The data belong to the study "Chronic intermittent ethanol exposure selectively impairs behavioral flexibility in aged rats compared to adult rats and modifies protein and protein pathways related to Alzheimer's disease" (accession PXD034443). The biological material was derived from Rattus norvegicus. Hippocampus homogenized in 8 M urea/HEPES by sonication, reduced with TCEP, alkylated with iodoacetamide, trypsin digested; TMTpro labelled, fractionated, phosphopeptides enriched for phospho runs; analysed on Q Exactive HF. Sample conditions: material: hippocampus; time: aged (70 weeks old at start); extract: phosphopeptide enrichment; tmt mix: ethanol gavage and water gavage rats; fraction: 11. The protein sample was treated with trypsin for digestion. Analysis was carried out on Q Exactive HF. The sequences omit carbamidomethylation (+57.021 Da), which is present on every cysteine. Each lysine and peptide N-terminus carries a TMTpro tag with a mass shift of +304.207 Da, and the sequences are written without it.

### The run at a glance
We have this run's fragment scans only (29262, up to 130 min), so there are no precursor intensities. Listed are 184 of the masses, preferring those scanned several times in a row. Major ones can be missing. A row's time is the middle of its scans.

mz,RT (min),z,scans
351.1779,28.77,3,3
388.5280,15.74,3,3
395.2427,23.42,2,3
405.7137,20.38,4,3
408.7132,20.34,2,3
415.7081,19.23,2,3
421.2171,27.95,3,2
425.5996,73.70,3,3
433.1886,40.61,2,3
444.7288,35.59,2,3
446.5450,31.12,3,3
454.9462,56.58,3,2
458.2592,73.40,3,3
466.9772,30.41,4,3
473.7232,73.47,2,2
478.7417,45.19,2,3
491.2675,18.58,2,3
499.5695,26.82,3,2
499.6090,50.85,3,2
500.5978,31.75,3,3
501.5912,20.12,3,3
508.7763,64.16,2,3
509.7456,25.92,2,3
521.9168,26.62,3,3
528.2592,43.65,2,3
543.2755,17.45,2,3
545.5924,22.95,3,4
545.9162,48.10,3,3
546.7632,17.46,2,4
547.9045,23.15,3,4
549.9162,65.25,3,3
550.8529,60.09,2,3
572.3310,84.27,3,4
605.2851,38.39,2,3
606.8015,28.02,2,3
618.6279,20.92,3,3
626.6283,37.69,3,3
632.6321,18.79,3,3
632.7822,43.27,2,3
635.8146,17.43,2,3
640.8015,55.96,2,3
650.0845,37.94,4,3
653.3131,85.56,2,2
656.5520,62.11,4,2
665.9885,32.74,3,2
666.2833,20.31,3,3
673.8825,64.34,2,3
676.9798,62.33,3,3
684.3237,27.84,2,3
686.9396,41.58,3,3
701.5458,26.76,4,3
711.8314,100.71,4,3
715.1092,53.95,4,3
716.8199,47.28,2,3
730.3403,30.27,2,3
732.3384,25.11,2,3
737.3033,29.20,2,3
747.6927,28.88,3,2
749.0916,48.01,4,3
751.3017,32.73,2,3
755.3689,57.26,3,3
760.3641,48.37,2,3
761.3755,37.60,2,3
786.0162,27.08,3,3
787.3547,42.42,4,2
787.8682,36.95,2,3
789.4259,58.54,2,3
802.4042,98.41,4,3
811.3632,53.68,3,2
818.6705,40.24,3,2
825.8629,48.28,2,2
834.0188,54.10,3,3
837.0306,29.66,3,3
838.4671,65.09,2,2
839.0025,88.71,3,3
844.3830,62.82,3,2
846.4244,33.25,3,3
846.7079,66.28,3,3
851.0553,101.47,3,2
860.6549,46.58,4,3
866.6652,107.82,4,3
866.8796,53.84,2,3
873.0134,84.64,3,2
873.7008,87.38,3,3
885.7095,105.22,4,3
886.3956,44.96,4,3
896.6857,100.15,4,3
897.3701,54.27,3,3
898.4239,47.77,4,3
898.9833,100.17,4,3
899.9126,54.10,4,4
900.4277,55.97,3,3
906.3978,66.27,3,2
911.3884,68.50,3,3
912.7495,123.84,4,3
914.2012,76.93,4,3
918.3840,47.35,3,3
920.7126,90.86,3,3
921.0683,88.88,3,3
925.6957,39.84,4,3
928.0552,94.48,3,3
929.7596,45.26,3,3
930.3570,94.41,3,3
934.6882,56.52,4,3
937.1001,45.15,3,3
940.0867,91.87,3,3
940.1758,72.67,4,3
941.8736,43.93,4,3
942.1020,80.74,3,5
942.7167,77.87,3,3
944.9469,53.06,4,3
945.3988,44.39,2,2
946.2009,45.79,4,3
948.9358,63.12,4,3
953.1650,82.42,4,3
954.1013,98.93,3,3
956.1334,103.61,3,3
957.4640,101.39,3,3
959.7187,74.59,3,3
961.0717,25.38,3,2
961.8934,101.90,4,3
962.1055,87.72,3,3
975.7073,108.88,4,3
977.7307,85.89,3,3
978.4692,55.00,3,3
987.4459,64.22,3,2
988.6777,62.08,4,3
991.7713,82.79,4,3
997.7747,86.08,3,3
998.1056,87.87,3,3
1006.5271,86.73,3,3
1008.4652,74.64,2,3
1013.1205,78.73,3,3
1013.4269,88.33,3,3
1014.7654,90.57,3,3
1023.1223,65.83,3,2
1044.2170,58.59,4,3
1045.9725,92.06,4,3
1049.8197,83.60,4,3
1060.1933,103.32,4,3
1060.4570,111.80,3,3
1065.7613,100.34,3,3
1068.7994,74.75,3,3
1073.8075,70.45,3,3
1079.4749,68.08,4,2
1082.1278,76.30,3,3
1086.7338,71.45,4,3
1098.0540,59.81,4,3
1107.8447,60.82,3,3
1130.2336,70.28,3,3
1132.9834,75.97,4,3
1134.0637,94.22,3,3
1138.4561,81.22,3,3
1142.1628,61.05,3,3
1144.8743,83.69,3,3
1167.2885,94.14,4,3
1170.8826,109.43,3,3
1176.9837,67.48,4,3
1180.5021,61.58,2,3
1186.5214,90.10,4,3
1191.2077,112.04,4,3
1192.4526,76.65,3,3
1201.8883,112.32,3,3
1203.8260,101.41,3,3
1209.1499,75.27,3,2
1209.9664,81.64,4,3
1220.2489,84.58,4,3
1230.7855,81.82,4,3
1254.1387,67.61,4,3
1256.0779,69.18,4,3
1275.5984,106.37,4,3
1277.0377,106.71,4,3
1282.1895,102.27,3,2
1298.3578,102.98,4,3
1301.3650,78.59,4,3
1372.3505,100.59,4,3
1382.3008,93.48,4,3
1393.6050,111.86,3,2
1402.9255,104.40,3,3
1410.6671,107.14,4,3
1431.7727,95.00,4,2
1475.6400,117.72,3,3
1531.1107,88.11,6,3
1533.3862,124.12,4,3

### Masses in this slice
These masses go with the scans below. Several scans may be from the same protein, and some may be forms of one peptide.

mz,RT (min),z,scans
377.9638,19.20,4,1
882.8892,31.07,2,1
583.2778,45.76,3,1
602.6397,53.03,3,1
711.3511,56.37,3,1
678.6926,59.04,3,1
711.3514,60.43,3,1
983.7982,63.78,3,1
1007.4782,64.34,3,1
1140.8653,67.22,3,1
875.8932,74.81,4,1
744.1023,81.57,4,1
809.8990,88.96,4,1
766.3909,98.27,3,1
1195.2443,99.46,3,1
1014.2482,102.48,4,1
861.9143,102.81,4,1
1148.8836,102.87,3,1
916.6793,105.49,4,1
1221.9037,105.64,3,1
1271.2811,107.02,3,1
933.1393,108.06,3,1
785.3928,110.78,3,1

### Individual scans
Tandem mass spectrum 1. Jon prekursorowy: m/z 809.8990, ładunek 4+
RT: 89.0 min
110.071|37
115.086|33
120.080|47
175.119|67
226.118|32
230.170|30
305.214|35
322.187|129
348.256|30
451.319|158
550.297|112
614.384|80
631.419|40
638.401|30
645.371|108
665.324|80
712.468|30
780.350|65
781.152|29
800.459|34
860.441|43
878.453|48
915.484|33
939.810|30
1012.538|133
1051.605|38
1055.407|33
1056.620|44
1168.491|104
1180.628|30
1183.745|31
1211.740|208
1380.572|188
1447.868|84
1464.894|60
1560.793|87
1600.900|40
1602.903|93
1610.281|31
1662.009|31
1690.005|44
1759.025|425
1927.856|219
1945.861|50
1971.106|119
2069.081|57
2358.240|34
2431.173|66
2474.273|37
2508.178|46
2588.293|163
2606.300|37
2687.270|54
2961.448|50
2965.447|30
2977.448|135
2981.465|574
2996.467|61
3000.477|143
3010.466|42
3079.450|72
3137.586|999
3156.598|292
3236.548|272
Likeliest peptide: VARPQILEPRPQS(+79.97)PDLCDDDVEFR (very high)
From: Septin-4 (Septin4, A0A096MJN4)
Explained peaks: 175.119 = y1 +R; 322.187 = y2 +F; 226.118 = y3(2+) +E; 550.297 = y4 +V; 665.324 = y5 +D; 780.350 = y6 +D; 1055.407 = y8 +CD; 1168.491 = y9 +L; 1380.572 = y11 +PD; 631.419 = b3 +VAR; 1211.740 = b8; 1464.894 = b10 +PR; 1690.005 = b12 +PQ; 2069.081 = b15 +S(+79.97)PD; 2687.270 = b20; 1927.856 = y16-H3PO4; 2508.178 = y21-H3PO4; 1447.868 = b10-NH3; 1759.025 = b13-H3PO4; 1971.106 = b15-H3PO4; 2474.273 = b19-H3PO4; 1183.745 = a8; 1662.009 = a12; 3236.548 = precursor; 120.080 = immonium F; 305.214 = whole tag

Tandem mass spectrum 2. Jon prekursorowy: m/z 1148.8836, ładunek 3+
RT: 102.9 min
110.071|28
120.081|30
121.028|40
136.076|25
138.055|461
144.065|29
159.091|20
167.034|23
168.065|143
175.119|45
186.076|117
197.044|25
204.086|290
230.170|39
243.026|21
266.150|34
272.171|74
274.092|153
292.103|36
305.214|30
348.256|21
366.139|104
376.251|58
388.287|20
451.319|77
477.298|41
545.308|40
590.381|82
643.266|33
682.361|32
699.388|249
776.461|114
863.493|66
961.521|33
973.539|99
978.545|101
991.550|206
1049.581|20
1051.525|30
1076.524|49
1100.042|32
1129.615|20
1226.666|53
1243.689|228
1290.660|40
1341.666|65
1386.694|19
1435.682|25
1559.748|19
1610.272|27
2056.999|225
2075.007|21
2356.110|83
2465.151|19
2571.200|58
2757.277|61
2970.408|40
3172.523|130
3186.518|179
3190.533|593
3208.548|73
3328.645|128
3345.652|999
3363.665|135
Likeliest peptide: ATLWSQPSDSQQYFCPPAPLS(+79.97)PSSRPR (very high)
From: Septin-4 (Septin4, A0A096MJN4)
Explained peaks: 175.119 = y1 +R; 272.171 = y2 +P; 699.388 = y6; 1076.524 = y9 +PLS(+79.97); 1341.666 = y12 +PPA; 376.251 = b1 +A; 477.298 = b2 +T; 590.381 = b3 +L; 776.461 = b4 +W; 863.493 = b5 +S; 991.550 = b6 +Q; 1290.660 = b9 +PSD; 682.361 = y6-NH3; 978.545 = y9-H3PO4; 1049.581 = y10-H3PO4; 1243.689 = y12-H3PO4; 2056.999 = y18-H3PO4; 2356.110 = y21-H3PO4; 2571.200 = y23-H3PO4; 2757.277 = y24-H3PO4; 1435.682 = y25-H3PO4(2+); 973.539 = b6-H2O; 3172.523 = b26-H3PO4; 348.256 = a1; 266.150 = internal-PPA; 643.266 = internal-PSDSQQ; 120.081 = immonium F; 136.076 = immonium Y; 159.091 = immonium W; 305.214 = whole tag

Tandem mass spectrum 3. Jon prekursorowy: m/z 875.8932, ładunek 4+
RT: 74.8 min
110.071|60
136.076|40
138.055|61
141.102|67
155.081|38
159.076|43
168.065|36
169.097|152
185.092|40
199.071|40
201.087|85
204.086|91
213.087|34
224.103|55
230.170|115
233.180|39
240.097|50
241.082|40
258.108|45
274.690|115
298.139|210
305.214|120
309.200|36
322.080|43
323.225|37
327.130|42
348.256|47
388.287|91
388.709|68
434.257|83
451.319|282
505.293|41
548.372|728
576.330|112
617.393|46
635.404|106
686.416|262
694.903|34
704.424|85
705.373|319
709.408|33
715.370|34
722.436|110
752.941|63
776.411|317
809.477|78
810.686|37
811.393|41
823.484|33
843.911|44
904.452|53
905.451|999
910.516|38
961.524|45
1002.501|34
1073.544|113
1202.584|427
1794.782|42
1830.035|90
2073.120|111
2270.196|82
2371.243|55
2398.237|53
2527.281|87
Likeliest peptide: EAAEAEPAEPGS(+79.97)PSAETEGAS(+79.97)ASSTSSPK (very low); alternatively EAAEAEPAEPGS(+79.97)PSAETEGASAS(+79.97)STSSPK (very low); alternatively EAAEAEPAEPGS(+79.97)PS(+79.97)AETEGASASSTSSPK (very low); alternatively EAAEAEPAEPGS(+79.97)PSAET(+79.97)EGASASSTSSPK (very low)
From: Myristoylated alanine-rich C-kinase substrate (Marcks, P30009), if the peptide is right
Explained peaks under the best match: 451.319 = y1 +K; 548.372 = y2 +P; 274.690 = y2(2+); 635.404 = y3 +S; 722.436 = y4 +S; 823.484 = y5 +T; 910.516 = y6 +S; 434.257 = b1 +E; 505.293 = b2 +A; 576.330 = b3 +A; 705.373 = b4 +E; 776.411 = b5 +A; 905.451 = b6 +E; 1002.501 = b7 +P; 1073.544 = b8 +A; 1202.584 = b9 +E; 617.393 = y3-H2O; 309.200 = y3-H2O(2+); 704.424 = y4-H2O; 141.102 = internal-PA-CO; 155.081 = internal-PG; 159.076 = internal-SA; 169.097 = internal-PA; 185.092 = internal-PS; 201.087 = internal-AE; 240.097 = internal-EGA-H2O; 258.108 = internal-EGA; 298.139 = internal-AEP; 322.080 = internal-PGS(+79.97); 305.214 = whole tag

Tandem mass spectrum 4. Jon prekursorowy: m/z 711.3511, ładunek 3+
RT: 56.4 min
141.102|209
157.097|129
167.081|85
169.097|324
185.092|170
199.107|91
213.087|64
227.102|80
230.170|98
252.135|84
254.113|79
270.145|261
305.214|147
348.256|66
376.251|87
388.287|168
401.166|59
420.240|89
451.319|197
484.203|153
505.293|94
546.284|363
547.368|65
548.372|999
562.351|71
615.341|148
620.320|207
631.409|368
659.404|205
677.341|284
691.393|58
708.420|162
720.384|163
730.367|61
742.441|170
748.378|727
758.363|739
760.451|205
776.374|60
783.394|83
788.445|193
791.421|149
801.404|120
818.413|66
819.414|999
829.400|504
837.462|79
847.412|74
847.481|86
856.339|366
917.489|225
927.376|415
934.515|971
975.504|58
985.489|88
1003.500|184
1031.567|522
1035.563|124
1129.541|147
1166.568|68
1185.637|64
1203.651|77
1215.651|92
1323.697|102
Likeliest peptide: AEDGAAPSPSSET(+79.97)PK (very high)
From: Myristoylated alanine-rich C-kinase substrate (Marcks, P30009)
Explained peaks: 451.319 = y1 +K; 548.372 = y2 +P; 1129.541 = y7; 376.251 = b1 +A; 505.293 = b2 +E; 620.320 = b3 +D; 677.341 = b4 +G; 748.378 = b5 +A; 819.414 = b6 +A; 1003.500 = b8 +PS; 631.409 = y3-H3PO4; 760.451 = y4-H3PO4; 847.481 = y5-H3PO4; 934.515 = y6-H3PO4; 1031.567 = y7-H3PO4; 1215.651 = y9-H3PO4; 730.367 = b5-H2O; 801.404 = b6-H2O; 985.489 = b8-H2O; 348.256 = a1; 720.384 = a5; 791.421 = a6; 975.504 = a8; 141.102 = internal-AP-CO; 157.097 = internal-PS-CO; 167.081 = internal-PS-H2O; 169.097 = internal-AP; 185.092 = internal-PS; 401.166 = internal-PSSE; 305.214 = whole tag

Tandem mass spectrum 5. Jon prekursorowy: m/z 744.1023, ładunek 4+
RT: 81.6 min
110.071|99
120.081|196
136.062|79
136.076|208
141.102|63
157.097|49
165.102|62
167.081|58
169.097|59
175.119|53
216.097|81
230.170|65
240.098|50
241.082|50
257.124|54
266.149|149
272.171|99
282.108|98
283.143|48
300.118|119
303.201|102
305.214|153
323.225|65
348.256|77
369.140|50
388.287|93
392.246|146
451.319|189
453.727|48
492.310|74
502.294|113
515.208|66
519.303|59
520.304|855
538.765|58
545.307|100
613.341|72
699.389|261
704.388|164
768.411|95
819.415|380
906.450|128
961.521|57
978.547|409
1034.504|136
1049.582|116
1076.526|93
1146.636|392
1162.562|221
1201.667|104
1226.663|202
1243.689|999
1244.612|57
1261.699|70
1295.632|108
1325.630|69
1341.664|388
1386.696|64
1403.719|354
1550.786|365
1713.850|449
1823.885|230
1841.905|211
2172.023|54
Against scan 2, the neutral mass is about 471.25 Da lighter. The peaks in common include that scan's y1, y2, y6, y9 and y12. Shifted by that mass: that scan's b5 to 392.246 (b1 here), b6 to 520.304 (b2 here), b9 to 819.415 (b5 here).
Likeliest peptide: SQPSDSQQYFCPPAPLS(+79.97)PSSRPR (very high)
From: Septin-4 (Septin4, A0A096MJN4)
Explained peaks: 175.119 = y1 +R; 272.171 = y2 +P; 699.389 = y6; 1076.526 = y9 +PLS(+79.97); 538.765 = y9(2+); 1244.612 = y11 +PA; 1341.664 = y12 +P; 392.246 = b1 +S; 520.304 = b2 +Q; 704.388 = b4 +PS; 819.415 = b5 +D; 906.450 = b6 +S; 1034.504 = b7 +Q; 1162.562 = b8 +Q; 1325.630 = b9 +Y; 768.411 = y7-H3PO4; 978.547 = y9-H3PO4; 1049.582 = y10-H3PO4; 1146.636 = y11-H3PO4; 1243.689 = y12-H3PO4; 1403.719 = y13-H3PO4; 1550.786 = y14-H3PO4; 1713.850 = y15-H3PO4; 1841.905 = y16-H3PO4; 2172.023 = y19-H3PO4; 502.294 = b2-H2O; 492.310 = a2; 141.102 = internal-PA-CO; 169.097 = internal-PA; 216.097 = internal-SQ; 257.124 = internal-QQ; 266.149 = internal-PPA; 282.108 = internal-PSD-H2O; 300.118 = internal-PSD; 515.208 = internal-PSDSQ; 120.081 = immonium F; 136.076 = immonium Y; 305.214 = whole tag

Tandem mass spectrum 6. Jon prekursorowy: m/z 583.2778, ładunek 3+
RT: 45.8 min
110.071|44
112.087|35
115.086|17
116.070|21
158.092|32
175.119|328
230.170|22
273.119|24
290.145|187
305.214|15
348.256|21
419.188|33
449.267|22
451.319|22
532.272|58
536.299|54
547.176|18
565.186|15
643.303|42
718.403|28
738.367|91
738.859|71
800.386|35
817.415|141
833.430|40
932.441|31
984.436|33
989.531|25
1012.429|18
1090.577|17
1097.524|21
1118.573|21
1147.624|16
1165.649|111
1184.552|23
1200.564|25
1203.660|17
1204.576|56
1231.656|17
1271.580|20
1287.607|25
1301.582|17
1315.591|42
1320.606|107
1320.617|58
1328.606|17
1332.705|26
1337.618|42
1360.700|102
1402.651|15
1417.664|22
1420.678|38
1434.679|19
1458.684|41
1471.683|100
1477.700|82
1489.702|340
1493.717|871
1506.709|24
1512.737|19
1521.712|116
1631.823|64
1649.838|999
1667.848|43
Likeliest peptide: GSSLS(+79.97)DREIEDR (high)
From: Dynein 2 intermediate chain 1 (Dync2i1, A0A0G2K1X3)
Explained peaks: 175.119 = y1 +R; 290.145 = y2 +D; 419.188 = y3 +E; 532.272 = y4 +I; 817.415 = y6 +RE; 932.441 = y7 +D; 449.267 = b2 +GS; 536.299 = b3 +S; 1458.684 = b10; 158.092 = y1-NH3; 273.119 = y2-NH3; 643.303 = y5-H2O; 800.386 = y6-NH3; 718.403 = b5-H3PO4; 833.430 = b6-H3PO4; 989.531 = b7-H3PO4; 1118.573 = b8-H3PO4; 1231.656 = b9-H3PO4; 1360.700 = b10-H3PO4; 738.367 = b11-H3PO4(2+); 112.087 = immonium R-NH3; 305.214 = whole tag

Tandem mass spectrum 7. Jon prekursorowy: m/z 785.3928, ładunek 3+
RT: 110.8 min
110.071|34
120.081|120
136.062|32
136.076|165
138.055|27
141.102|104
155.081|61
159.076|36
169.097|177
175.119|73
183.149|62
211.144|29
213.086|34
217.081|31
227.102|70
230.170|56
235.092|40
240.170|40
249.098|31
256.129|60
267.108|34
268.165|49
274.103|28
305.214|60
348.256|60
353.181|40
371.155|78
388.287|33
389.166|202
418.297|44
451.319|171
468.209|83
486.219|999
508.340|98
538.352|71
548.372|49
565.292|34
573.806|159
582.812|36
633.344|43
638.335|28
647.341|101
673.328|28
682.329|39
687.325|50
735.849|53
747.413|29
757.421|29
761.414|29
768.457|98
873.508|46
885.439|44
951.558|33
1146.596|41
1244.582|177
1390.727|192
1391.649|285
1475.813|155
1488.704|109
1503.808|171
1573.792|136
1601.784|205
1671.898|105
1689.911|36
Likeliest peptide: LTRES(+79.97)GTDFPIPAVPPGTD (moderate); alternatively LTRESGT(+79.97)DFPIPAVPPGTD (very low); alternatively LT(+79.97)RESGTDFPIPAVPPGTD (very low)
From: Septin-4 (Septin4, A0A096MJN4)
Explained peaks under the best match: 235.092 = y2 +TD; 389.166 = y4 +PG; 486.219 = y5 +P; 418.297 = b1 +L; 1244.582 = b8; 1391.649 = b9 +F; 1488.704 = b10 +P; 1601.784 = b11 +I; 885.439 = b13(2+) +PA; 217.081 = y2-H2O; 274.103 = y3-H2O; 371.155 = y4-H2O; 468.209 = y5-H2O; 873.508 = b5-H3PO4; 1146.596 = b8-H3PO4; 573.806 = b8-H3PO4(2+); 647.341 = b9-H3PO4(2+); 687.325 = b9-H2O(2+); 1390.727 = b10-H3PO4; 735.849 = b10-H2O(2+); 1503.808 = b11-H3PO4; 1671.898 = b13-H3PO4; 1573.792 = a11; 141.102 = internal-PA-CO; 155.081 = internal-PG; 159.076 = internal-GT; 169.097 = internal-PA; 183.149 = internal-PI-CO; 211.144 = internal-PI; 256.129 = internal-PGT; 268.165 = internal-PAV; 353.181 = internal-PPGT; 120.081 = immonium F; 305.214 = whole tag

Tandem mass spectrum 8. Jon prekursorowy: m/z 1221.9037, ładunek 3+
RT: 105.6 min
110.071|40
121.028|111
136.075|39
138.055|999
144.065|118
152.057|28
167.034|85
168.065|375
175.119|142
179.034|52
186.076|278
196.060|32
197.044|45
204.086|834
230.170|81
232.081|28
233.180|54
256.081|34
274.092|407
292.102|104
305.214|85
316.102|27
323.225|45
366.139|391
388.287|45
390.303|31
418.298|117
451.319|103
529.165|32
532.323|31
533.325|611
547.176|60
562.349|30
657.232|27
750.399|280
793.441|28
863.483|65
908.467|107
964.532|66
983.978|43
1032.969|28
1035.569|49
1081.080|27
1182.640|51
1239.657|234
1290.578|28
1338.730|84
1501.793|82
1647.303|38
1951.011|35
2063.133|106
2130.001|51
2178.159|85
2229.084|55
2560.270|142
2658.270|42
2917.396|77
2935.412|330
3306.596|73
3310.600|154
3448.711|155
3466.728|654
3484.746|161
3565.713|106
Likeliest peptide: LDPYDS(+79.97)S(+79.97)EDDKEYVGFATLPNQVHR (very high)
From: Septin-4 (Septin4, A0A096MJN4)
Explained peaks: 175.119 = y1 +R; 750.399 = y6; 863.483 = y7 +L; 964.532 = y8 +T; 1035.569 = y9 +A; 1182.640 = y10 +F; 1239.657 = y11 +G; 1338.730 = y12 +V; 1501.793 = y13 +Y; 2063.133 = y15 +KE; 2178.159 = y16 +D; 418.298 = b1 +L; 533.325 = b2 +D; 793.441 = b4 +PY; 908.467 = b5 +D; 1081.080 = y16-NH3(2+); 2658.270 = y20-H3PO4; 1032.969 = b12-H3PO4(2+); 390.303 = a1; 110.071 = immonium H; 136.075 = immonium Y; 305.214 = whole tag

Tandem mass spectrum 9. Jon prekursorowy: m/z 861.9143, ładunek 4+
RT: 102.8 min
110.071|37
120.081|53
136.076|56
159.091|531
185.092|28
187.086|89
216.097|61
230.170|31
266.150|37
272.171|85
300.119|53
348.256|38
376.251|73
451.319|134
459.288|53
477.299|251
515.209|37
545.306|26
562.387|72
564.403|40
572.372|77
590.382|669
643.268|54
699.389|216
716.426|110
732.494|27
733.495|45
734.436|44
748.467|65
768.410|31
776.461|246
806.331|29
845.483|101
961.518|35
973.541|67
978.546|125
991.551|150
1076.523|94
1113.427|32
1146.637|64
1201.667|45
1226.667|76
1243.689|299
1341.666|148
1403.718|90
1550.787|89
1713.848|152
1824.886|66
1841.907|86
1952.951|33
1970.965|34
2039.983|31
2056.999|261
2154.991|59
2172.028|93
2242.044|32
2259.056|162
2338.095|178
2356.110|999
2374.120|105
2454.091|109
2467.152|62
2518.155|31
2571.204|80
Same neutral mass as scan 2, in a different charge state and at about the same time. Shared peaks include that scan's b2, b3, b4, b6, y2, y6, y9 and y12.
Likeliest peptide: ATLWSQPSDSQQYFCPPAPLS(+79.97)PSSRPR (very high)
From: Septin-4 (Septin4, A0A096MJN4)
Explained peaks: 272.171 = y2 +PR; 699.389 = y6; 1076.523 = y9 +PLS(+79.97); 1341.666 = y12 +PPA; 2154.991 = y18; 2454.091 = y21 +PSD; 376.251 = b1 +A; 477.299 = b2 +T; 590.382 = b3 +L; 776.461 = b4 +W; 991.551 = b6 +SQ; 768.410 = y7-H3PO4; 978.546 = y9-H3PO4; 1146.637 = y11-H3PO4; 1243.689 = y12-H3PO4; 1403.718 = y13-H3PO4; 1550.787 = y14-H3PO4; 1713.848 = y15-H3PO4; 1841.907 = y16-H3PO4; 2056.999 = y18-H3PO4; 2172.028 = y19-H3PO4; 2259.056 = y20-H3PO4; 2356.110 = y21-H3PO4; 2571.204 = y23-H3PO4; 459.288 = b2-H2O; 572.372 = b3-H2O; 845.483 = b5-H2O; 973.541 = b6-H2O; 348.256 = a1; 562.387 = a3; 748.467 = a4; 185.092 = internal-PS; 216.097 = internal-SQ; 266.150 = internal-PPA; 300.119 = internal-PSD; 515.209 = internal-PSDSQ; 643.268 = internal-PSDSQQ; 120.081 = immonium F; 136.076 = immonium Y; 159.091 = immonium W

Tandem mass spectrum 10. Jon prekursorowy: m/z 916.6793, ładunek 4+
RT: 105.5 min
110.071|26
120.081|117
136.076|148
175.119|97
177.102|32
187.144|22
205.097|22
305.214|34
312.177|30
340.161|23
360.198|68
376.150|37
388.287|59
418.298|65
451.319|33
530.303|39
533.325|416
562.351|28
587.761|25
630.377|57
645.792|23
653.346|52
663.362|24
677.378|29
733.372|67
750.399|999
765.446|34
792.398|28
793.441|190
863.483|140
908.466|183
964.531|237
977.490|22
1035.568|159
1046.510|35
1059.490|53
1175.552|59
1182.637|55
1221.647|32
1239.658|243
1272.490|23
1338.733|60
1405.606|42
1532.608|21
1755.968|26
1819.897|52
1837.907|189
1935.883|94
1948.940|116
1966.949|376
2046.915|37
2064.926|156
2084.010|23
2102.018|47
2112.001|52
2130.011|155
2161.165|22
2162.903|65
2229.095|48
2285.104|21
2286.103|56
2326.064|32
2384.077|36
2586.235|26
The same neutral mass as scan 8, in a different charge state and at about the same time. Shared peaks include scan 8's y1, y6, y7, y8, y9, y10, y11 and y12.
Likeliest peptide: LDPYDS(+79.97)S(+79.97)EDDKEYVGFATLPNQVHR (high)
From: Septin-4 (Septin4, A0A096MJN4)
Explained peaks: 175.119 = y1 +R; 312.177 = y2 +H; 653.346 = y5 +NQV; 750.399 = y6 +P; 863.483 = y7 +L; 964.531 = y8 +T; 1035.568 = y9 +A; 1182.637 = y10 +F; 1239.658 = y11 +G; 1338.733 = y12 +V; 418.298 = b1 +L; 533.325 = b2 +D; 630.377 = b3 +P; 793.441 = b4 +Y; 908.466 = b5 +D; 2162.903 = b12; 733.372 = y6-NH3; 1221.647 = y11-H2O; 977.490 = b6-H3PO4; 1935.883 = b11-H3PO4; 2064.926 = b12-H3PO4; 2384.077 = b15-H3PO4; 765.446 = a4; 177.102 = internal-GF-CO; 205.097 = internal-GF; 340.161 = internal-PNQ; 376.150 = internal-DPY; 562.351 = internal-KE; 663.362 = internal-DDK; 677.378 = internal-DKE; 110.071 = immonium H; 120.081 = immonium F; 136.076 = immonium Y; 305.214 = whole tag

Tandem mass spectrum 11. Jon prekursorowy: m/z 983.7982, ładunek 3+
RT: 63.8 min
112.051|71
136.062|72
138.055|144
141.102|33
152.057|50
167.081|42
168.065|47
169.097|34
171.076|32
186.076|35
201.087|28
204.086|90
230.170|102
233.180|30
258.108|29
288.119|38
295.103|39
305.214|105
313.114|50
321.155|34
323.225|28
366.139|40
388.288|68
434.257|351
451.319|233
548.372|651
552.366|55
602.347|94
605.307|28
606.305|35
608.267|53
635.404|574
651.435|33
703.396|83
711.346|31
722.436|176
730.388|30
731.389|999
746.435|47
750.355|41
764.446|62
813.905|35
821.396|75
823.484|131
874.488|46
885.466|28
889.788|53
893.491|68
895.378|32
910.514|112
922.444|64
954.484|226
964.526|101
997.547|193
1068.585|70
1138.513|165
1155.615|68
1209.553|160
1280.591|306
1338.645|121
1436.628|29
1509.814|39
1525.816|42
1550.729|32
Likeliest peptide: EPAEPGS(+79.97)PSAETEGASASSTSSPK (high); alternatively EPAEPGSPS(+79.97)AETEGASASSTSSPK (very low)
From: Myristoylated alanine-rich C-kinase substrate (Marcks, P30009)
Explained peaks under the best match: 451.319 = y1 +K; 548.372 = y2 +P; 635.404 = y3 +S; 722.436 = y4 +S; 823.484 = y5 +T; 910.514 = y6 +S; 997.547 = y7 +S; 1068.585 = y8 +A; 1155.615 = y9 +S; 434.257 = b1 +E; 602.347 = b3 +PA; 731.389 = b4 +E; 885.466 = b6 +PG; 1436.628 = b11; 893.491 = y6-NH3; 954.484 = b7-H3PO4; 1338.645 = b11-H3PO4; 703.396 = a4; 141.102 = internal-PA-CO; 169.097 = internal-PA; 201.087 = internal-AE; 258.108 = internal-EGA; 288.119 = internal-SAE; 305.214 = whole tag

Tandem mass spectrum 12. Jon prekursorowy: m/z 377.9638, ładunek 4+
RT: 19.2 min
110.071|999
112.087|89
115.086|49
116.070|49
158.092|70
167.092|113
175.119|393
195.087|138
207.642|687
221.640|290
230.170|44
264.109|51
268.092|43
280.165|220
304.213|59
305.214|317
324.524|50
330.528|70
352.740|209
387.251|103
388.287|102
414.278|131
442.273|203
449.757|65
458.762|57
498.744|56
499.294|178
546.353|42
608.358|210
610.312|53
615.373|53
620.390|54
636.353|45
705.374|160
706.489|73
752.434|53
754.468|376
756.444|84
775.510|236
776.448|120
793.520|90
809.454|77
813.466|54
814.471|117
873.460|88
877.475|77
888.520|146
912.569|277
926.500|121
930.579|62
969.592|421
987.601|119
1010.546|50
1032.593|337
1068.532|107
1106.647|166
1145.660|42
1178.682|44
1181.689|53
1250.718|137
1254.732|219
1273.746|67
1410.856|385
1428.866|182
Likeliest peptide: HGHS(+79.97)VKR (very high)
From: Caskin-1 (Caskin1, Q8VHK2)
Explained peaks: 175.119 = y1 +R; 304.213 = y2(2+) +K; 706.489 = y3 +V; 1010.546 = y5 +HS(+79.97); 442.273 = b1 +H; 221.640 = b1(2+); 499.294 = b2 +G; 636.353 = b3 +H; 158.092 = y1-NH3; 775.510 = y4-H3PO4; 912.569 = y5-H3PO4; 969.592 = y6-H3PO4; 705.374 = b4-H3PO4; 414.278 = a1; 608.358 = a3; 110.071 = immonium H; 112.087 = immonium R-NH3; 305.214 = whole tag

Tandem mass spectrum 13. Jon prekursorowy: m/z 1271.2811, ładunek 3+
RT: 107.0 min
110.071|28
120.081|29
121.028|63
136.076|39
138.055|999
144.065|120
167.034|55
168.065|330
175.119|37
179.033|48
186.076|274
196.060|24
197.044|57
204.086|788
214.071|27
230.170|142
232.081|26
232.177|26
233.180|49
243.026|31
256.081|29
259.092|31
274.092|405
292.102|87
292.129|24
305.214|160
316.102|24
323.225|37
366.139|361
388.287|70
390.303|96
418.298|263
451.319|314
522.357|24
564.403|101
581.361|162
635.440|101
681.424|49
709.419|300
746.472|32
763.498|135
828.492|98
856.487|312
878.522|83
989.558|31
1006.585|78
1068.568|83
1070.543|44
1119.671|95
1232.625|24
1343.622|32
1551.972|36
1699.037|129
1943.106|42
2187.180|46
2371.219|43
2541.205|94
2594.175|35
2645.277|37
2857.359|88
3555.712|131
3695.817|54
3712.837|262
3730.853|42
Likeliest peptide: IYQFPDCDS(+79.97)DEDEDFKLQDQALK (very high)
From: Septin-4 (Septin4, A0A096MJN4)
Explained peaks: 451.319 = y1 +K; 564.403 = y2 +L; 635.440 = y3 +A; 763.498 = y4 +Q; 878.522 = y5 +D; 1006.585 = y6 +Q; 1119.671 = y7 +L; 1551.972 = y8 +K; 1699.037 = y9 +F; 1943.106 = y11 +ED; 2187.180 = y13 +ED; 418.298 = b1 +I; 581.361 = b2 +Y; 709.419 = b3 +Q; 856.487 = b4 +F; 1068.568 = b6 +PD; 1343.622 = b8 +CD; 746.472 = y4-NH3; 989.558 = y6-NH3; 2371.219 = y15-H3PO4; 390.303 = a1; 681.424 = a3; 828.492 = a4; 120.081 = immonium F; 136.076 = immonium Y; 305.214 = whole tag

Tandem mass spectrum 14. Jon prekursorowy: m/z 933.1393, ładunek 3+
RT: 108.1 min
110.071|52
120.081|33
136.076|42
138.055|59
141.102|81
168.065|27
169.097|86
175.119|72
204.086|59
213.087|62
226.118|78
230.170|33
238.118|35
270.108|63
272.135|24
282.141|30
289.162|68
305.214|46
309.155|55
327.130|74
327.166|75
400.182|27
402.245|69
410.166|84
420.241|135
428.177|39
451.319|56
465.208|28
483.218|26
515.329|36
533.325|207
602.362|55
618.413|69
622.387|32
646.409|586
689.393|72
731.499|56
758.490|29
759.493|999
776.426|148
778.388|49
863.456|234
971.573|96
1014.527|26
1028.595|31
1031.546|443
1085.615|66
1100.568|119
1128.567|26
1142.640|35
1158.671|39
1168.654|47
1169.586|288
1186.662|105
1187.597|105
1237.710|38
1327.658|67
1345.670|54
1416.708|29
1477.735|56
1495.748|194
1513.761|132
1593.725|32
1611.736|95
Likeliest peptide: DLILPN(+0.98)GGTPAGTS(+79.97)SPASSSSLLNR (high)
From: Sorting nexin-30 (Snx30, A0A0G2JUF2)
Explained peaks: 175.119 = y1 +R; 289.162 = y2 +N; 402.245 = y3 +L; 515.329 = y4 +L; 602.362 = y5 +S; 689.393 = y6 +S; 776.426 = y7 +S; 863.456 = y8 +S; 1031.546 = y10 +PA; 1611.736 = y16; 420.241 = b1 +D; 533.325 = b2 +L; 646.409 = b3 +I; 759.493 = b4 +L; 971.573 = b6 +PN(+0.98); 1028.595 = b7 +G; 1085.615 = b8 +G; 1186.662 = b9 +T; 272.135 = y2-NH3; 1014.527 = y10-NH3; 1100.568 = y11-H2O; 1187.597 = y12-H3PO4; 1345.670 = y14-H3PO4; 1416.708 = y15-H3PO4; 1513.761 = y16-H3PO4; 1593.725 = y16-H2O; 1168.654 = b9-H2O; 618.413 = a3; 731.499 = a4; 1158.671 = a9; 141.102 = internal-PA-CO; 169.097 = internal-PA; 213.087 = internal-PN(+0.98); 226.118 = internal-PAG; 270.108 = internal-PN(+0.98)G; 327.130 = internal-PN(+0.98)GG; 327.166 = internal-GTPA; 428.177 = internal-PN(+0.98)GGT; 305.214 = whole tag

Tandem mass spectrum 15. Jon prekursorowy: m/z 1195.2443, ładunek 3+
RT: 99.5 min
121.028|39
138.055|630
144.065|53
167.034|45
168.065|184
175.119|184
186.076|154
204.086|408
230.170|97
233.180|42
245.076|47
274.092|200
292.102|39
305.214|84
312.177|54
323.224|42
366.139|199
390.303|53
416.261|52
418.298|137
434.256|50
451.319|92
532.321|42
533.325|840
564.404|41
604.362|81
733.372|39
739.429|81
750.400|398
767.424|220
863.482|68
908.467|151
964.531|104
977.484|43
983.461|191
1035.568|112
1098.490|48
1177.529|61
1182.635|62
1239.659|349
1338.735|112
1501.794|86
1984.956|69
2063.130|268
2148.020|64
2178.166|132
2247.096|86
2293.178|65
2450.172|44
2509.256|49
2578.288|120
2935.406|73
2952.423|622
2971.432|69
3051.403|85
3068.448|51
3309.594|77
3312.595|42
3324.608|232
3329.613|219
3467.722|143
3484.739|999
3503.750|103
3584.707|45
Compared with scan 10, the neutral mass is about 79.98 Da lighter. The peaks in common include scan 10's y2, y6, y7, y8, y9, y10, y11 and y12.
Likeliest peptide: LDPYDS(+79.97)SEDDKEYVGFATLPNQVHR (high); alternatively LDPYDSS(+79.97)EDDKEYVGFATLPNQVHR (very low)
From: Septin-4 (Septin4, A0A096MJN4)
Explained peaks under the best match: 175.119 = y1 +R; 312.177 = y2 +H; 750.400 = y6; 863.482 = y7 +L; 964.531 = y8 +T; 1035.568 = y9 +A; 1182.635 = y10 +F; 1239.659 = y11 +G; 1338.735 = y12 +V; 1501.794 = y13 +Y; 2063.130 = y15 +KE; 2178.166 = y16 +D; 2293.178 = y17 +D; 2509.256 = y19 +SE; 3051.403 = y23; 418.298 = b1 +L; 533.325 = b2 +D; 908.467 = b5 +PYD; 733.372 = y6-NH3; 2578.288 = y20-H3PO4; 3068.448 = y24-H3PO4; 977.484 = b6-H3PO4; 1984.956 = b12-H3PO4; 2148.020 = b13-H3PO4; 2247.096 = b14-H3PO4; 390.303 = a1; 305.214 = whole tag

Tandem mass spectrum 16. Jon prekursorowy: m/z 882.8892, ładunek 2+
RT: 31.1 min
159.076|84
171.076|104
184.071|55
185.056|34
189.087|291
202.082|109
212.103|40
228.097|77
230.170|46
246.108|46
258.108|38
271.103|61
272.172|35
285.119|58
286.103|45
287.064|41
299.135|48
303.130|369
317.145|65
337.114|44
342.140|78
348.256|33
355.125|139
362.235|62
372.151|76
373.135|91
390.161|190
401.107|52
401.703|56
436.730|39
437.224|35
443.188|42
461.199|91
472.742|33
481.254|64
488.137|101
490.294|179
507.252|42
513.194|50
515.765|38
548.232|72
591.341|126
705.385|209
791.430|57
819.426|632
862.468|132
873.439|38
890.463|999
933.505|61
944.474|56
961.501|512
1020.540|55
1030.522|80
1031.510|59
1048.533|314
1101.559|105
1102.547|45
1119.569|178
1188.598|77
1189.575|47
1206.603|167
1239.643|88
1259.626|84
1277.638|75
Likeliest peptide: GQTNNAASASASNS(+79.97)T (moderate); alternatively GQTNNAASASASNST(+79.97) (very low)
From: Glycogen synthase kinase-3 beta (Gsk3b, P18266)
Explained peaks under the best match: 287.064 = y2 +S(+79.97)T; 401.107 = y3 +N; 488.137 = y4 +S; 362.235 = b1 +G; 490.294 = b2 +Q; 591.341 = b3 +T; 705.385 = b4 +N; 819.426 = b5 +N; 890.463 = b6 +A; 961.501 = b7 +A; 1048.533 = b8 +S; 1119.569 = b9 +A; 1206.603 = b10 +S; 1277.638 = b11 +A; 189.087 = y2-H3PO4; 303.130 = y3-H3PO4; 390.161 = y4-H3PO4; 461.199 = y5-H3PO4; 548.232 = y6-H3PO4; 873.439 = b6-NH3; 944.474 = b7-NH3; 1030.522 = b8-H2O; 1031.510 = b8-NH3; 1101.559 = b9-H2O; 1102.547 = b9-NH3; 1188.598 = b10-H2O; 1189.575 = b10-NH3; 1259.626 = b11-H2O; 791.430 = a5; 862.468 = a6; 933.505 = a7; 1020.540 = a8; 159.076 = internal-AS; 184.071 = internal-SN-H2O; 202.082 = internal-SN; 228.097 = internal-SAS-H2O; 246.108 = internal-SAS; 317.145 = internal-ASAS

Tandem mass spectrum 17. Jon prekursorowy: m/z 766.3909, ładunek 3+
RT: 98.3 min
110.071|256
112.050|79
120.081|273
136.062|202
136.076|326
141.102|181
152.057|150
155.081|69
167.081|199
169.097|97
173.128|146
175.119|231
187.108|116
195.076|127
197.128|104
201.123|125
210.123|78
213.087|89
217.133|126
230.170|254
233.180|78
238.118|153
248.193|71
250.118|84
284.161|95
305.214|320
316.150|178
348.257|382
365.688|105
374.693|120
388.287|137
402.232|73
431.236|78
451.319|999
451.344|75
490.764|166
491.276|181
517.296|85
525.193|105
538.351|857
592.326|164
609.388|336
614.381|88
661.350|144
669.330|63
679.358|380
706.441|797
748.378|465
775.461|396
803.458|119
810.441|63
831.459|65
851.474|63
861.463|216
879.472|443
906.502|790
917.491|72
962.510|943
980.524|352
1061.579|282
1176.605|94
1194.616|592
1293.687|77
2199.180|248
Likeliest peptide: ADTSSLTVDVMS(+79.97)PASK (very high)
From: Golgi reassembly-stacking protein 2 (Gorasp2, Q9R064)
Explained peaks: 451.319 = y1 +K; 538.351 = y2 +S; 609.388 = y3 +A; 706.441 = y4 +P; 491.276 = b2 +AD; 592.326 = b3 +T; 679.358 = b4 +S; 879.472 = b6 +SL; 980.524 = b7 +T; 1194.616 = b9 +VD; 1293.687 = b10 +V; 775.461 = y5-H3PO4; 906.502 = y6-H3PO4; 661.350 = b4-H2O; 748.378 = b5-H2O; 861.463 = b6-H2O; 962.510 = b7-H2O; 1061.579 = b8-H2O; 1176.605 = b9-H2O; 348.257 = a1; 851.474 = a6; 141.102 = internal-PA-CO; 169.097 = internal-PA; 173.128 = internal-SL-CO; 201.123 = internal-SL; 316.150 = internal-TVD; 305.214 = whole tag

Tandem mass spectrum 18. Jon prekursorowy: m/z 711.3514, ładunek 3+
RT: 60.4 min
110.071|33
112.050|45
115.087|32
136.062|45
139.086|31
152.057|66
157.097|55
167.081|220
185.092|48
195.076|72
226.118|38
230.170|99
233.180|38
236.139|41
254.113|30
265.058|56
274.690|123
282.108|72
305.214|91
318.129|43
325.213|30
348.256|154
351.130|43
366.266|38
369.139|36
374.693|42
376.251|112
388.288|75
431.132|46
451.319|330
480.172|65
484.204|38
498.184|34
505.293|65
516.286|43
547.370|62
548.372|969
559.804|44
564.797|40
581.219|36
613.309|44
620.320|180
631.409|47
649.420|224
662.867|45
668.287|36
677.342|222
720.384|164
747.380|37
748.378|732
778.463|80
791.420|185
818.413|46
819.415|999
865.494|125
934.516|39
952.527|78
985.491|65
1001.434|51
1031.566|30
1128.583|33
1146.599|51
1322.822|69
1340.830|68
The same precursor as scan 4, but 4 min later. A modification may sit on another residue here, which would move the fragments between the two sites. Shared peaks include that scan's b1, b2, b3, b4, b5, b6, y1 and y2.
Likeliest peptide: AEDGAAPS(+79.97)PSSETPK (high); alternatively AEDGAAPSPS(+79.97)SETPK (very low)
From: Myristoylated alanine-rich C-kinase substrate (Marcks, P30009)
Explained peaks under the best match: 451.319 = y1 +K; 548.372 = y2 +P; 274.690 = y2(2+); 649.420 = y3 +T; 325.213 = y3(2+); 778.463 = y4 +E; 865.494 = y5 +S; 952.527 = y6 +S; 376.251 = b1 +A; 505.293 = b2 +E; 620.320 = b3 +D; 677.342 = b4 +G; 748.378 = b5 +A; 819.415 = b6 +A; 631.409 = y3-H2O; 934.516 = y6-H2O; 1031.566 = y7-H2O; 516.286 = y7-H2O(2+); 559.804 = y8-H3PO4(2+); 985.491 = b8-H3PO4; 348.256 = a1; 720.384 = a5; 791.420 = a6; 157.097 = internal-PS-CO; 167.081 = internal-PS-H2O; 185.092 = internal-PS; 265.058 = internal-PS(+79.97); 318.129 = internal-SET; 305.214 = whole tag

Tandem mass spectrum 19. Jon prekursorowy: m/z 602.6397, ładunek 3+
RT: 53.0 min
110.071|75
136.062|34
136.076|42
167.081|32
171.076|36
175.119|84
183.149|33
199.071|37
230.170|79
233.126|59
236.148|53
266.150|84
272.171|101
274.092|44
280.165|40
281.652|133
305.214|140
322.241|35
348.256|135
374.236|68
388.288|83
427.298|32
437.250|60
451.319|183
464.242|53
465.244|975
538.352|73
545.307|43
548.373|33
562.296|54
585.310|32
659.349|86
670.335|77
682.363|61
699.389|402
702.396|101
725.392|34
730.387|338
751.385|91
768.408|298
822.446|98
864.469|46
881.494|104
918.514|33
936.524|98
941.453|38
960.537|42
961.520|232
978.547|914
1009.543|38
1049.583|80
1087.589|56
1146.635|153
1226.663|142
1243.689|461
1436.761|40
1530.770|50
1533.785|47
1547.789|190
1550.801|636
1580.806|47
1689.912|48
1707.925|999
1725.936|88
Compared with scan 5, the neutral mass is about 1167.48 Da lighter. Shared peaks include that scan's y1, y2 and y6.
Likeliest peptide: CPPAPLS(+79.97)PSSRPR (very high)
From: Septin-4 (Septin4, A0A096MJN4)
Explained peaks: 175.119 = y1 +R; 272.171 = y2 +P; 699.389 = y6; 465.244 = b1 +C; 562.296 = b2 +P; 659.349 = b3 +P; 730.387 = b4 +A; 585.310 = y5-NH3; 682.363 = y6-NH3; 768.408 = y7-H3PO4; 881.494 = y8-H3PO4; 978.547 = y9-H3PO4; 1049.583 = y10-H3PO4; 1146.635 = y11-H3PO4; 1243.689 = y12-H3PO4; 1009.543 = b7-H3PO4; 1436.761 = b11-H3PO4; 437.250 = a1; 702.396 = a4; 266.150 = internal-PPA; 305.214 = whole tag

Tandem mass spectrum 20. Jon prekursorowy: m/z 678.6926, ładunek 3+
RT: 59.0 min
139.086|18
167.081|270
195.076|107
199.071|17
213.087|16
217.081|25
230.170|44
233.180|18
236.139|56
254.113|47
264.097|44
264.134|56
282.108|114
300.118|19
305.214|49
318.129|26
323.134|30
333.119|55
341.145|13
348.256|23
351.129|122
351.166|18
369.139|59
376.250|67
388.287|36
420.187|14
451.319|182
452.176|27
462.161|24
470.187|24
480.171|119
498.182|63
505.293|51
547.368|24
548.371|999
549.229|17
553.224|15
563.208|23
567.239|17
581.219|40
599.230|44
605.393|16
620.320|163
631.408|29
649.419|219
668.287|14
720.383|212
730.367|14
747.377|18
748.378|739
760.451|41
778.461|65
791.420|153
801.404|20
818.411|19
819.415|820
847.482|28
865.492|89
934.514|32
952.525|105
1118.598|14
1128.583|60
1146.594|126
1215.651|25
Relative to scan 4, the neutral mass is about 97.98 Da lighter. Shared peaks include scan 4's b1, b2, b3, b5, b6, y1 and y2.
Likeliest peptide: AEDGAAPS(-18.01)PSSETPK (moderate); alternatively AEDGAAPSPS(-18.01)SETPK (very low)
From: Myristoylated alanine-rich C-kinase substrate (Marcks, P30009)
Explained peaks under the best match: 451.319 = y1 +K; 548.371 = y2 +P; 649.419 = y3 +T; 778.461 = y4 +E; 865.492 = y5 +S; 952.525 = y6 +S; 1118.598 = y8 +S(-18.01)P; 1215.651 = y9 +P; 376.250 = b1 +A; 505.293 = b2 +E; 620.320 = b3 +D; 748.378 = b5 +GA; 819.415 = b6 +A; 631.408 = y3-H2O; 760.451 = y4-H2O; 847.482 = y5-H2O; 934.514 = y6-H2O; 730.367 = b5-H2O; 801.404 = b6-H2O; 348.256 = a1; 720.383 = a5; 791.420 = a6; 139.086 = internal-PS(-18.01)-CO; 167.081 = internal-PS(-18.01); 199.071 = internal-SE-H2O; 217.081 = internal-SE; 254.113 = internal-S(-18.01)PS; 264.134 = internal-PS(-18.01)P; 300.118 = internal-SET-H2O; 318.129 = internal-SET; 341.145 = internal-S(-18.01)PSS; 351.166 = internal-PS(-18.01)PS; 567.239 = internal-PS(-18.01)PSSE; 305.214 = whole tag

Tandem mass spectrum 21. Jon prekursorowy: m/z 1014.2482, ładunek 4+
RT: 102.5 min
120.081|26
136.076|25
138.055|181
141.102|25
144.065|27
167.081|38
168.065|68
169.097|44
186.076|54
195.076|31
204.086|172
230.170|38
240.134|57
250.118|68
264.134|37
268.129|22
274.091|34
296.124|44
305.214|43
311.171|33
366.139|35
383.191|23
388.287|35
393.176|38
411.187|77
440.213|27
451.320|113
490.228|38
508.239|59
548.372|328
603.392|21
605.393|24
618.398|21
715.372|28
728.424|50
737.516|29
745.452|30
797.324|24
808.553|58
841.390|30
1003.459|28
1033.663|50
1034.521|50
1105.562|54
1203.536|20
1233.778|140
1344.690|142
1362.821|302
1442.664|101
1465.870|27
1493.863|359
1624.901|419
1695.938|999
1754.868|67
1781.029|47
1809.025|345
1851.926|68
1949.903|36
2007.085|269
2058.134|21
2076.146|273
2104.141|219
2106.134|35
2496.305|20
Likeliest peptide: KAPQSLEMMAIES(+79.97)PPPSEPAAAECQS(+79.97)PK (very high)
From: Caskin-1 (Caskin1, Q8VHK2)
Explained peaks: 451.320 = y1 +K; 548.372 = y2 +P; 715.372 = y3 +S(+79.97); 1003.459 = y5 +CQ; 1203.536 = y7 +AE; 1442.664 = y10 +PAA; 1949.903 = y15; 737.516 = b1 +K; 808.553 = b2 +A; 1033.663 = b4 +PQ; 1233.778 = b6 +SL; 1362.821 = b7 +E; 1493.863 = b8 +M; 1624.901 = b9 +M; 1695.938 = b10 +A; 1809.025 = b11 +I; 745.452 = y4-H3PO4; 1034.521 = y6-H3PO4; 1105.562 = y7-H3PO4; 1344.690 = y10-H3PO4; 1754.868 = y14-H3PO4; 1851.926 = y15-H3PO4; 2007.085 = b13-H3PO4; 2104.141 = b14-H3PO4; 1465.870 = a8; 1781.029 = a11; 141.102 = internal-AP-CO; 169.097 = internal-AP; 240.134 = internal-PAA; 311.171 = internal-PAAA; 411.187 = internal-PPSE; 440.213 = internal-PAAAE; 508.239 = internal-PPPSE; 305.214 = whole tag

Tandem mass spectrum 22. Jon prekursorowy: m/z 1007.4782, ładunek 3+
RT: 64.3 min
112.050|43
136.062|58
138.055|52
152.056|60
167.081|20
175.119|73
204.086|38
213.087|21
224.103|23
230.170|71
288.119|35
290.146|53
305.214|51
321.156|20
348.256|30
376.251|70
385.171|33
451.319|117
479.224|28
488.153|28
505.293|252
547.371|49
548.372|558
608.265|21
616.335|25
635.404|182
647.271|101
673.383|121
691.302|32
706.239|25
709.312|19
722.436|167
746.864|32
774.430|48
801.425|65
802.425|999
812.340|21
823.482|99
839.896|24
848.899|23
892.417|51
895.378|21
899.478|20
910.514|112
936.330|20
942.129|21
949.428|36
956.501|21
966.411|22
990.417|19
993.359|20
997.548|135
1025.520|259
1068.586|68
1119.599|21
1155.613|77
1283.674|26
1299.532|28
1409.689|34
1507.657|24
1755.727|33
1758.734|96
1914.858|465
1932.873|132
Against scan 11, this peptide measures about 71.04 Da heavier. The peaks in common include that scan's y2, y3, y4, y5, y6, y7, y8 and y9. Moved by the same mass: that scan's b1 to 505.293 (b2 here), b3 to 673.383 (b4 here), b4 to 802.425 (b5 here), b6 to 956.501 (b7 here), b11 to 1507.657 (b12 here).
Likeliest peptide: AEPAEPGS(+79.97)PSAETEGASASSTSSPK (high)
From: Myristoylated alanine-rich C-kinase substrate (Marcks, P30009)
Explained peaks: 451.319 = y1 +K; 548.372 = y2 +P; 635.404 = y3 +S; 722.436 = y4 +S; 823.482 = y5 +T; 910.514 = y6 +S; 997.548 = y7 +S; 1068.586 = y8 +A; 1155.613 = y9 +S; 1283.674 = y11 +GA; 376.251 = b1 +A; 505.293 = b2 +E; 673.383 = b4 +PA; 802.425 = b5 +E; 899.478 = b6 +P; 956.501 = b7 +G; 1507.657 = b12; 1025.520 = b8-H3PO4; 1409.689 = b12-H3PO4; 348.256 = a1; 774.430 = a5; 288.119 = internal-SAE; 385.171 = internal-PSAE; 305.214 = whole tag

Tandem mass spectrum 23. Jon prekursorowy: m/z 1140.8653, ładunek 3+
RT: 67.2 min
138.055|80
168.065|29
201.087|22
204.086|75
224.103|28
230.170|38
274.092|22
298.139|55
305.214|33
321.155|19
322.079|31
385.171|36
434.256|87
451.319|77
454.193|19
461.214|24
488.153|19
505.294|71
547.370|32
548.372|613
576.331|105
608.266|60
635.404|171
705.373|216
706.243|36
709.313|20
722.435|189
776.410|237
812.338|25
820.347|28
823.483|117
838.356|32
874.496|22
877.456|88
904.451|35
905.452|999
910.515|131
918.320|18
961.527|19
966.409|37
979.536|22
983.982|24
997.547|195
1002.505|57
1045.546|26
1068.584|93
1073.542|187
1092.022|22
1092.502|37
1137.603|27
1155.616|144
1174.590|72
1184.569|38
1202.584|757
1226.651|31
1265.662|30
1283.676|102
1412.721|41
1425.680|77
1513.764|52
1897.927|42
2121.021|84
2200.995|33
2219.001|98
Relative to scan 22, the neutral mass is about 400.16 Da heavier. Recurring here: scan 22's y3, y4, y5, y6, y7, y8, y9 and y11. Moved by the same mass: scan 22's b1 to 776.410 (b5 here), b2 to 905.452 (b6 here), b4 to 1073.542 (b8 here), b5 to 1202.584 (b9 here).
Likeliest peptide: EAAEAEPAEPGS(+79.97)PSAETEGASASSTSSPK (high)
From: Myristoylated alanine-rich C-kinase substrate (Marcks, P30009)
Explained peaks: 451.319 = y1 +K; 548.372 = y2 +P; 635.404 = y3 +S; 722.435 = y4 +S; 823.483 = y5 +T; 910.515 = y6 +S; 997.547 = y7 +S; 1068.584 = y8 +A; 1155.616 = y9 +S; 1226.651 = y10 +A; 1283.676 = y11 +G; 1412.721 = y12 +E; 1513.764 = y13 +T; 1897.927 = y17; 2219.001 = y20 +PGS(+79.97); 434.256 = b1 +E; 505.294 = b2 +A; 576.331 = b3 +A; 705.373 = b4 +E; 776.410 = b5 +A; 905.452 = b6 +E; 1002.505 = b7 +P; 1073.542 = b8 +A; 1202.584 = b9 +E; 979.536 = y7-H2O; 1137.603 = y9-H2O; 1265.662 = y11-H2O; 983.982 = y18-H3PO4(2+); 2121.021 = y20-H3PO4; 2200.995 = y20-H2O; 1184.569 = b9-H2O; 1425.680 = b12-H3PO4; 877.456 = a6; 1045.546 = a8; 1174.590 = a9; 201.087 = internal-AE; 298.139 = internal-AEP; 322.079 = internal-PGS(+79.97); 385.171 = internal-PSAE; 305.214 = whole tag

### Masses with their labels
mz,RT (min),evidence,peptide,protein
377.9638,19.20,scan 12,HGHS(+79.97)VKR,Caskin1
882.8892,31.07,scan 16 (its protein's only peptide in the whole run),GQTNNAASASASNS(+79.97)T (site uncertain),Gsk3b (rests on one peptide)
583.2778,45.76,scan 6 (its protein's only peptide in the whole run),GSSLS(+79.97)DREIEDR,Dync2i1 (rests on one peptide)
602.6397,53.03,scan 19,CPPAPLS(+79.97)PSSRPR,Septin4
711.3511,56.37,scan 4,AEDGAAPSPSSET(+79.97)PK,Marcks
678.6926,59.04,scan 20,AEDGAAPS(-18.01)PSSETPK (site uncertain),Marcks
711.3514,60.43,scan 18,AEDGAAPS(+79.97)PSSETPK (site uncertain),Marcks
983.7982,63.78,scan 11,EPAEPGS(+79.97)PSAETEGASASSTSSPK (site uncertain),Marcks
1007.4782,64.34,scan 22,AEPAEPGS(+79.97)PSAETEGASASSTSSPK,Marcks
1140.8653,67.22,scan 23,EAAEAEPAEPGS(+79.97)PSAETEGASASSTSSPK,Marcks
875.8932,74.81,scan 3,EAAEAEPAEPGS(+79.97)PSAETEGAS(+79.97)ASSTSSPK (only a guess),"Marcks, if the peptide is right"
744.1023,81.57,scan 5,SQPSDSQQYFCPPAPLS(+79.97)PSSRPR,Septin4
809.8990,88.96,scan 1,VARPQILEPRPQS(+79.97)PDLCDDDVEFR,Septin4
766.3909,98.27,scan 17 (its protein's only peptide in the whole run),ADTSSLTVDVMS(+79.97)PASK,Gorasp2 (rests on one peptide)
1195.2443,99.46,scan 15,LDPYDS(+79.97)SEDDKEYVGFATLPNQVHR (site uncertain),Septin4
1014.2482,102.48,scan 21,KAPQSLEMMAIES(+79.97)PPPSEPAAAECQS(+79.97)PK,Caskin1
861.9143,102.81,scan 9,ATLWSQPSDSQQYFCPPAPLS(+79.97)PSSRPR,Septin4
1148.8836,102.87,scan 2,ATLWSQPSDSQQYFCPPAPLS(+79.97)PSSRPR,Septin4
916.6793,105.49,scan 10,LDPYDS(+79.97)S(+79.97)EDDKEYVGFATLPNQVHR,Septin4
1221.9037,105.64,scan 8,LDPYDS(+79.97)S(+79.97)EDDKEYVGFATLPNQVHR,Septin4
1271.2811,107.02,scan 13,IYQFPDCDS(+79.97)DEDEDFKLQDQALK,Septin4
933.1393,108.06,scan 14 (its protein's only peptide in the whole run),DLILPN(+0.98)GGTPAGTS(+79.97)SPASSSSLLNR,Snx30 (rests on one peptide)
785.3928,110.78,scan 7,LTRES(+79.97)GTDFPIPAVPPGTD (site uncertain),Septin4

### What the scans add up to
- Scans 1, 2, 5, 7, 8, 9, 10, 13, 15 and 19: 7 peptides of Septin-4 (Septin4, A0A096MJN4). These scans cover residues 37-87, 93-117, 298-320 and 409-427 of its 459 residues.
- Scans 4, 11, 18, 20, 22 and 23: 4 peptides of Myristoylated alanine-rich C-kinase substrate (Marcks, P30009). These scans cover residues 102-145 of its 309 residues. Scan 3 may belong here too.
- Scans 12 and 21: 2 peptides of Caskin-1 (Caskin1, Q8VHK2). These scans cover residues 623-650 and 750-756 of its 1430 residues.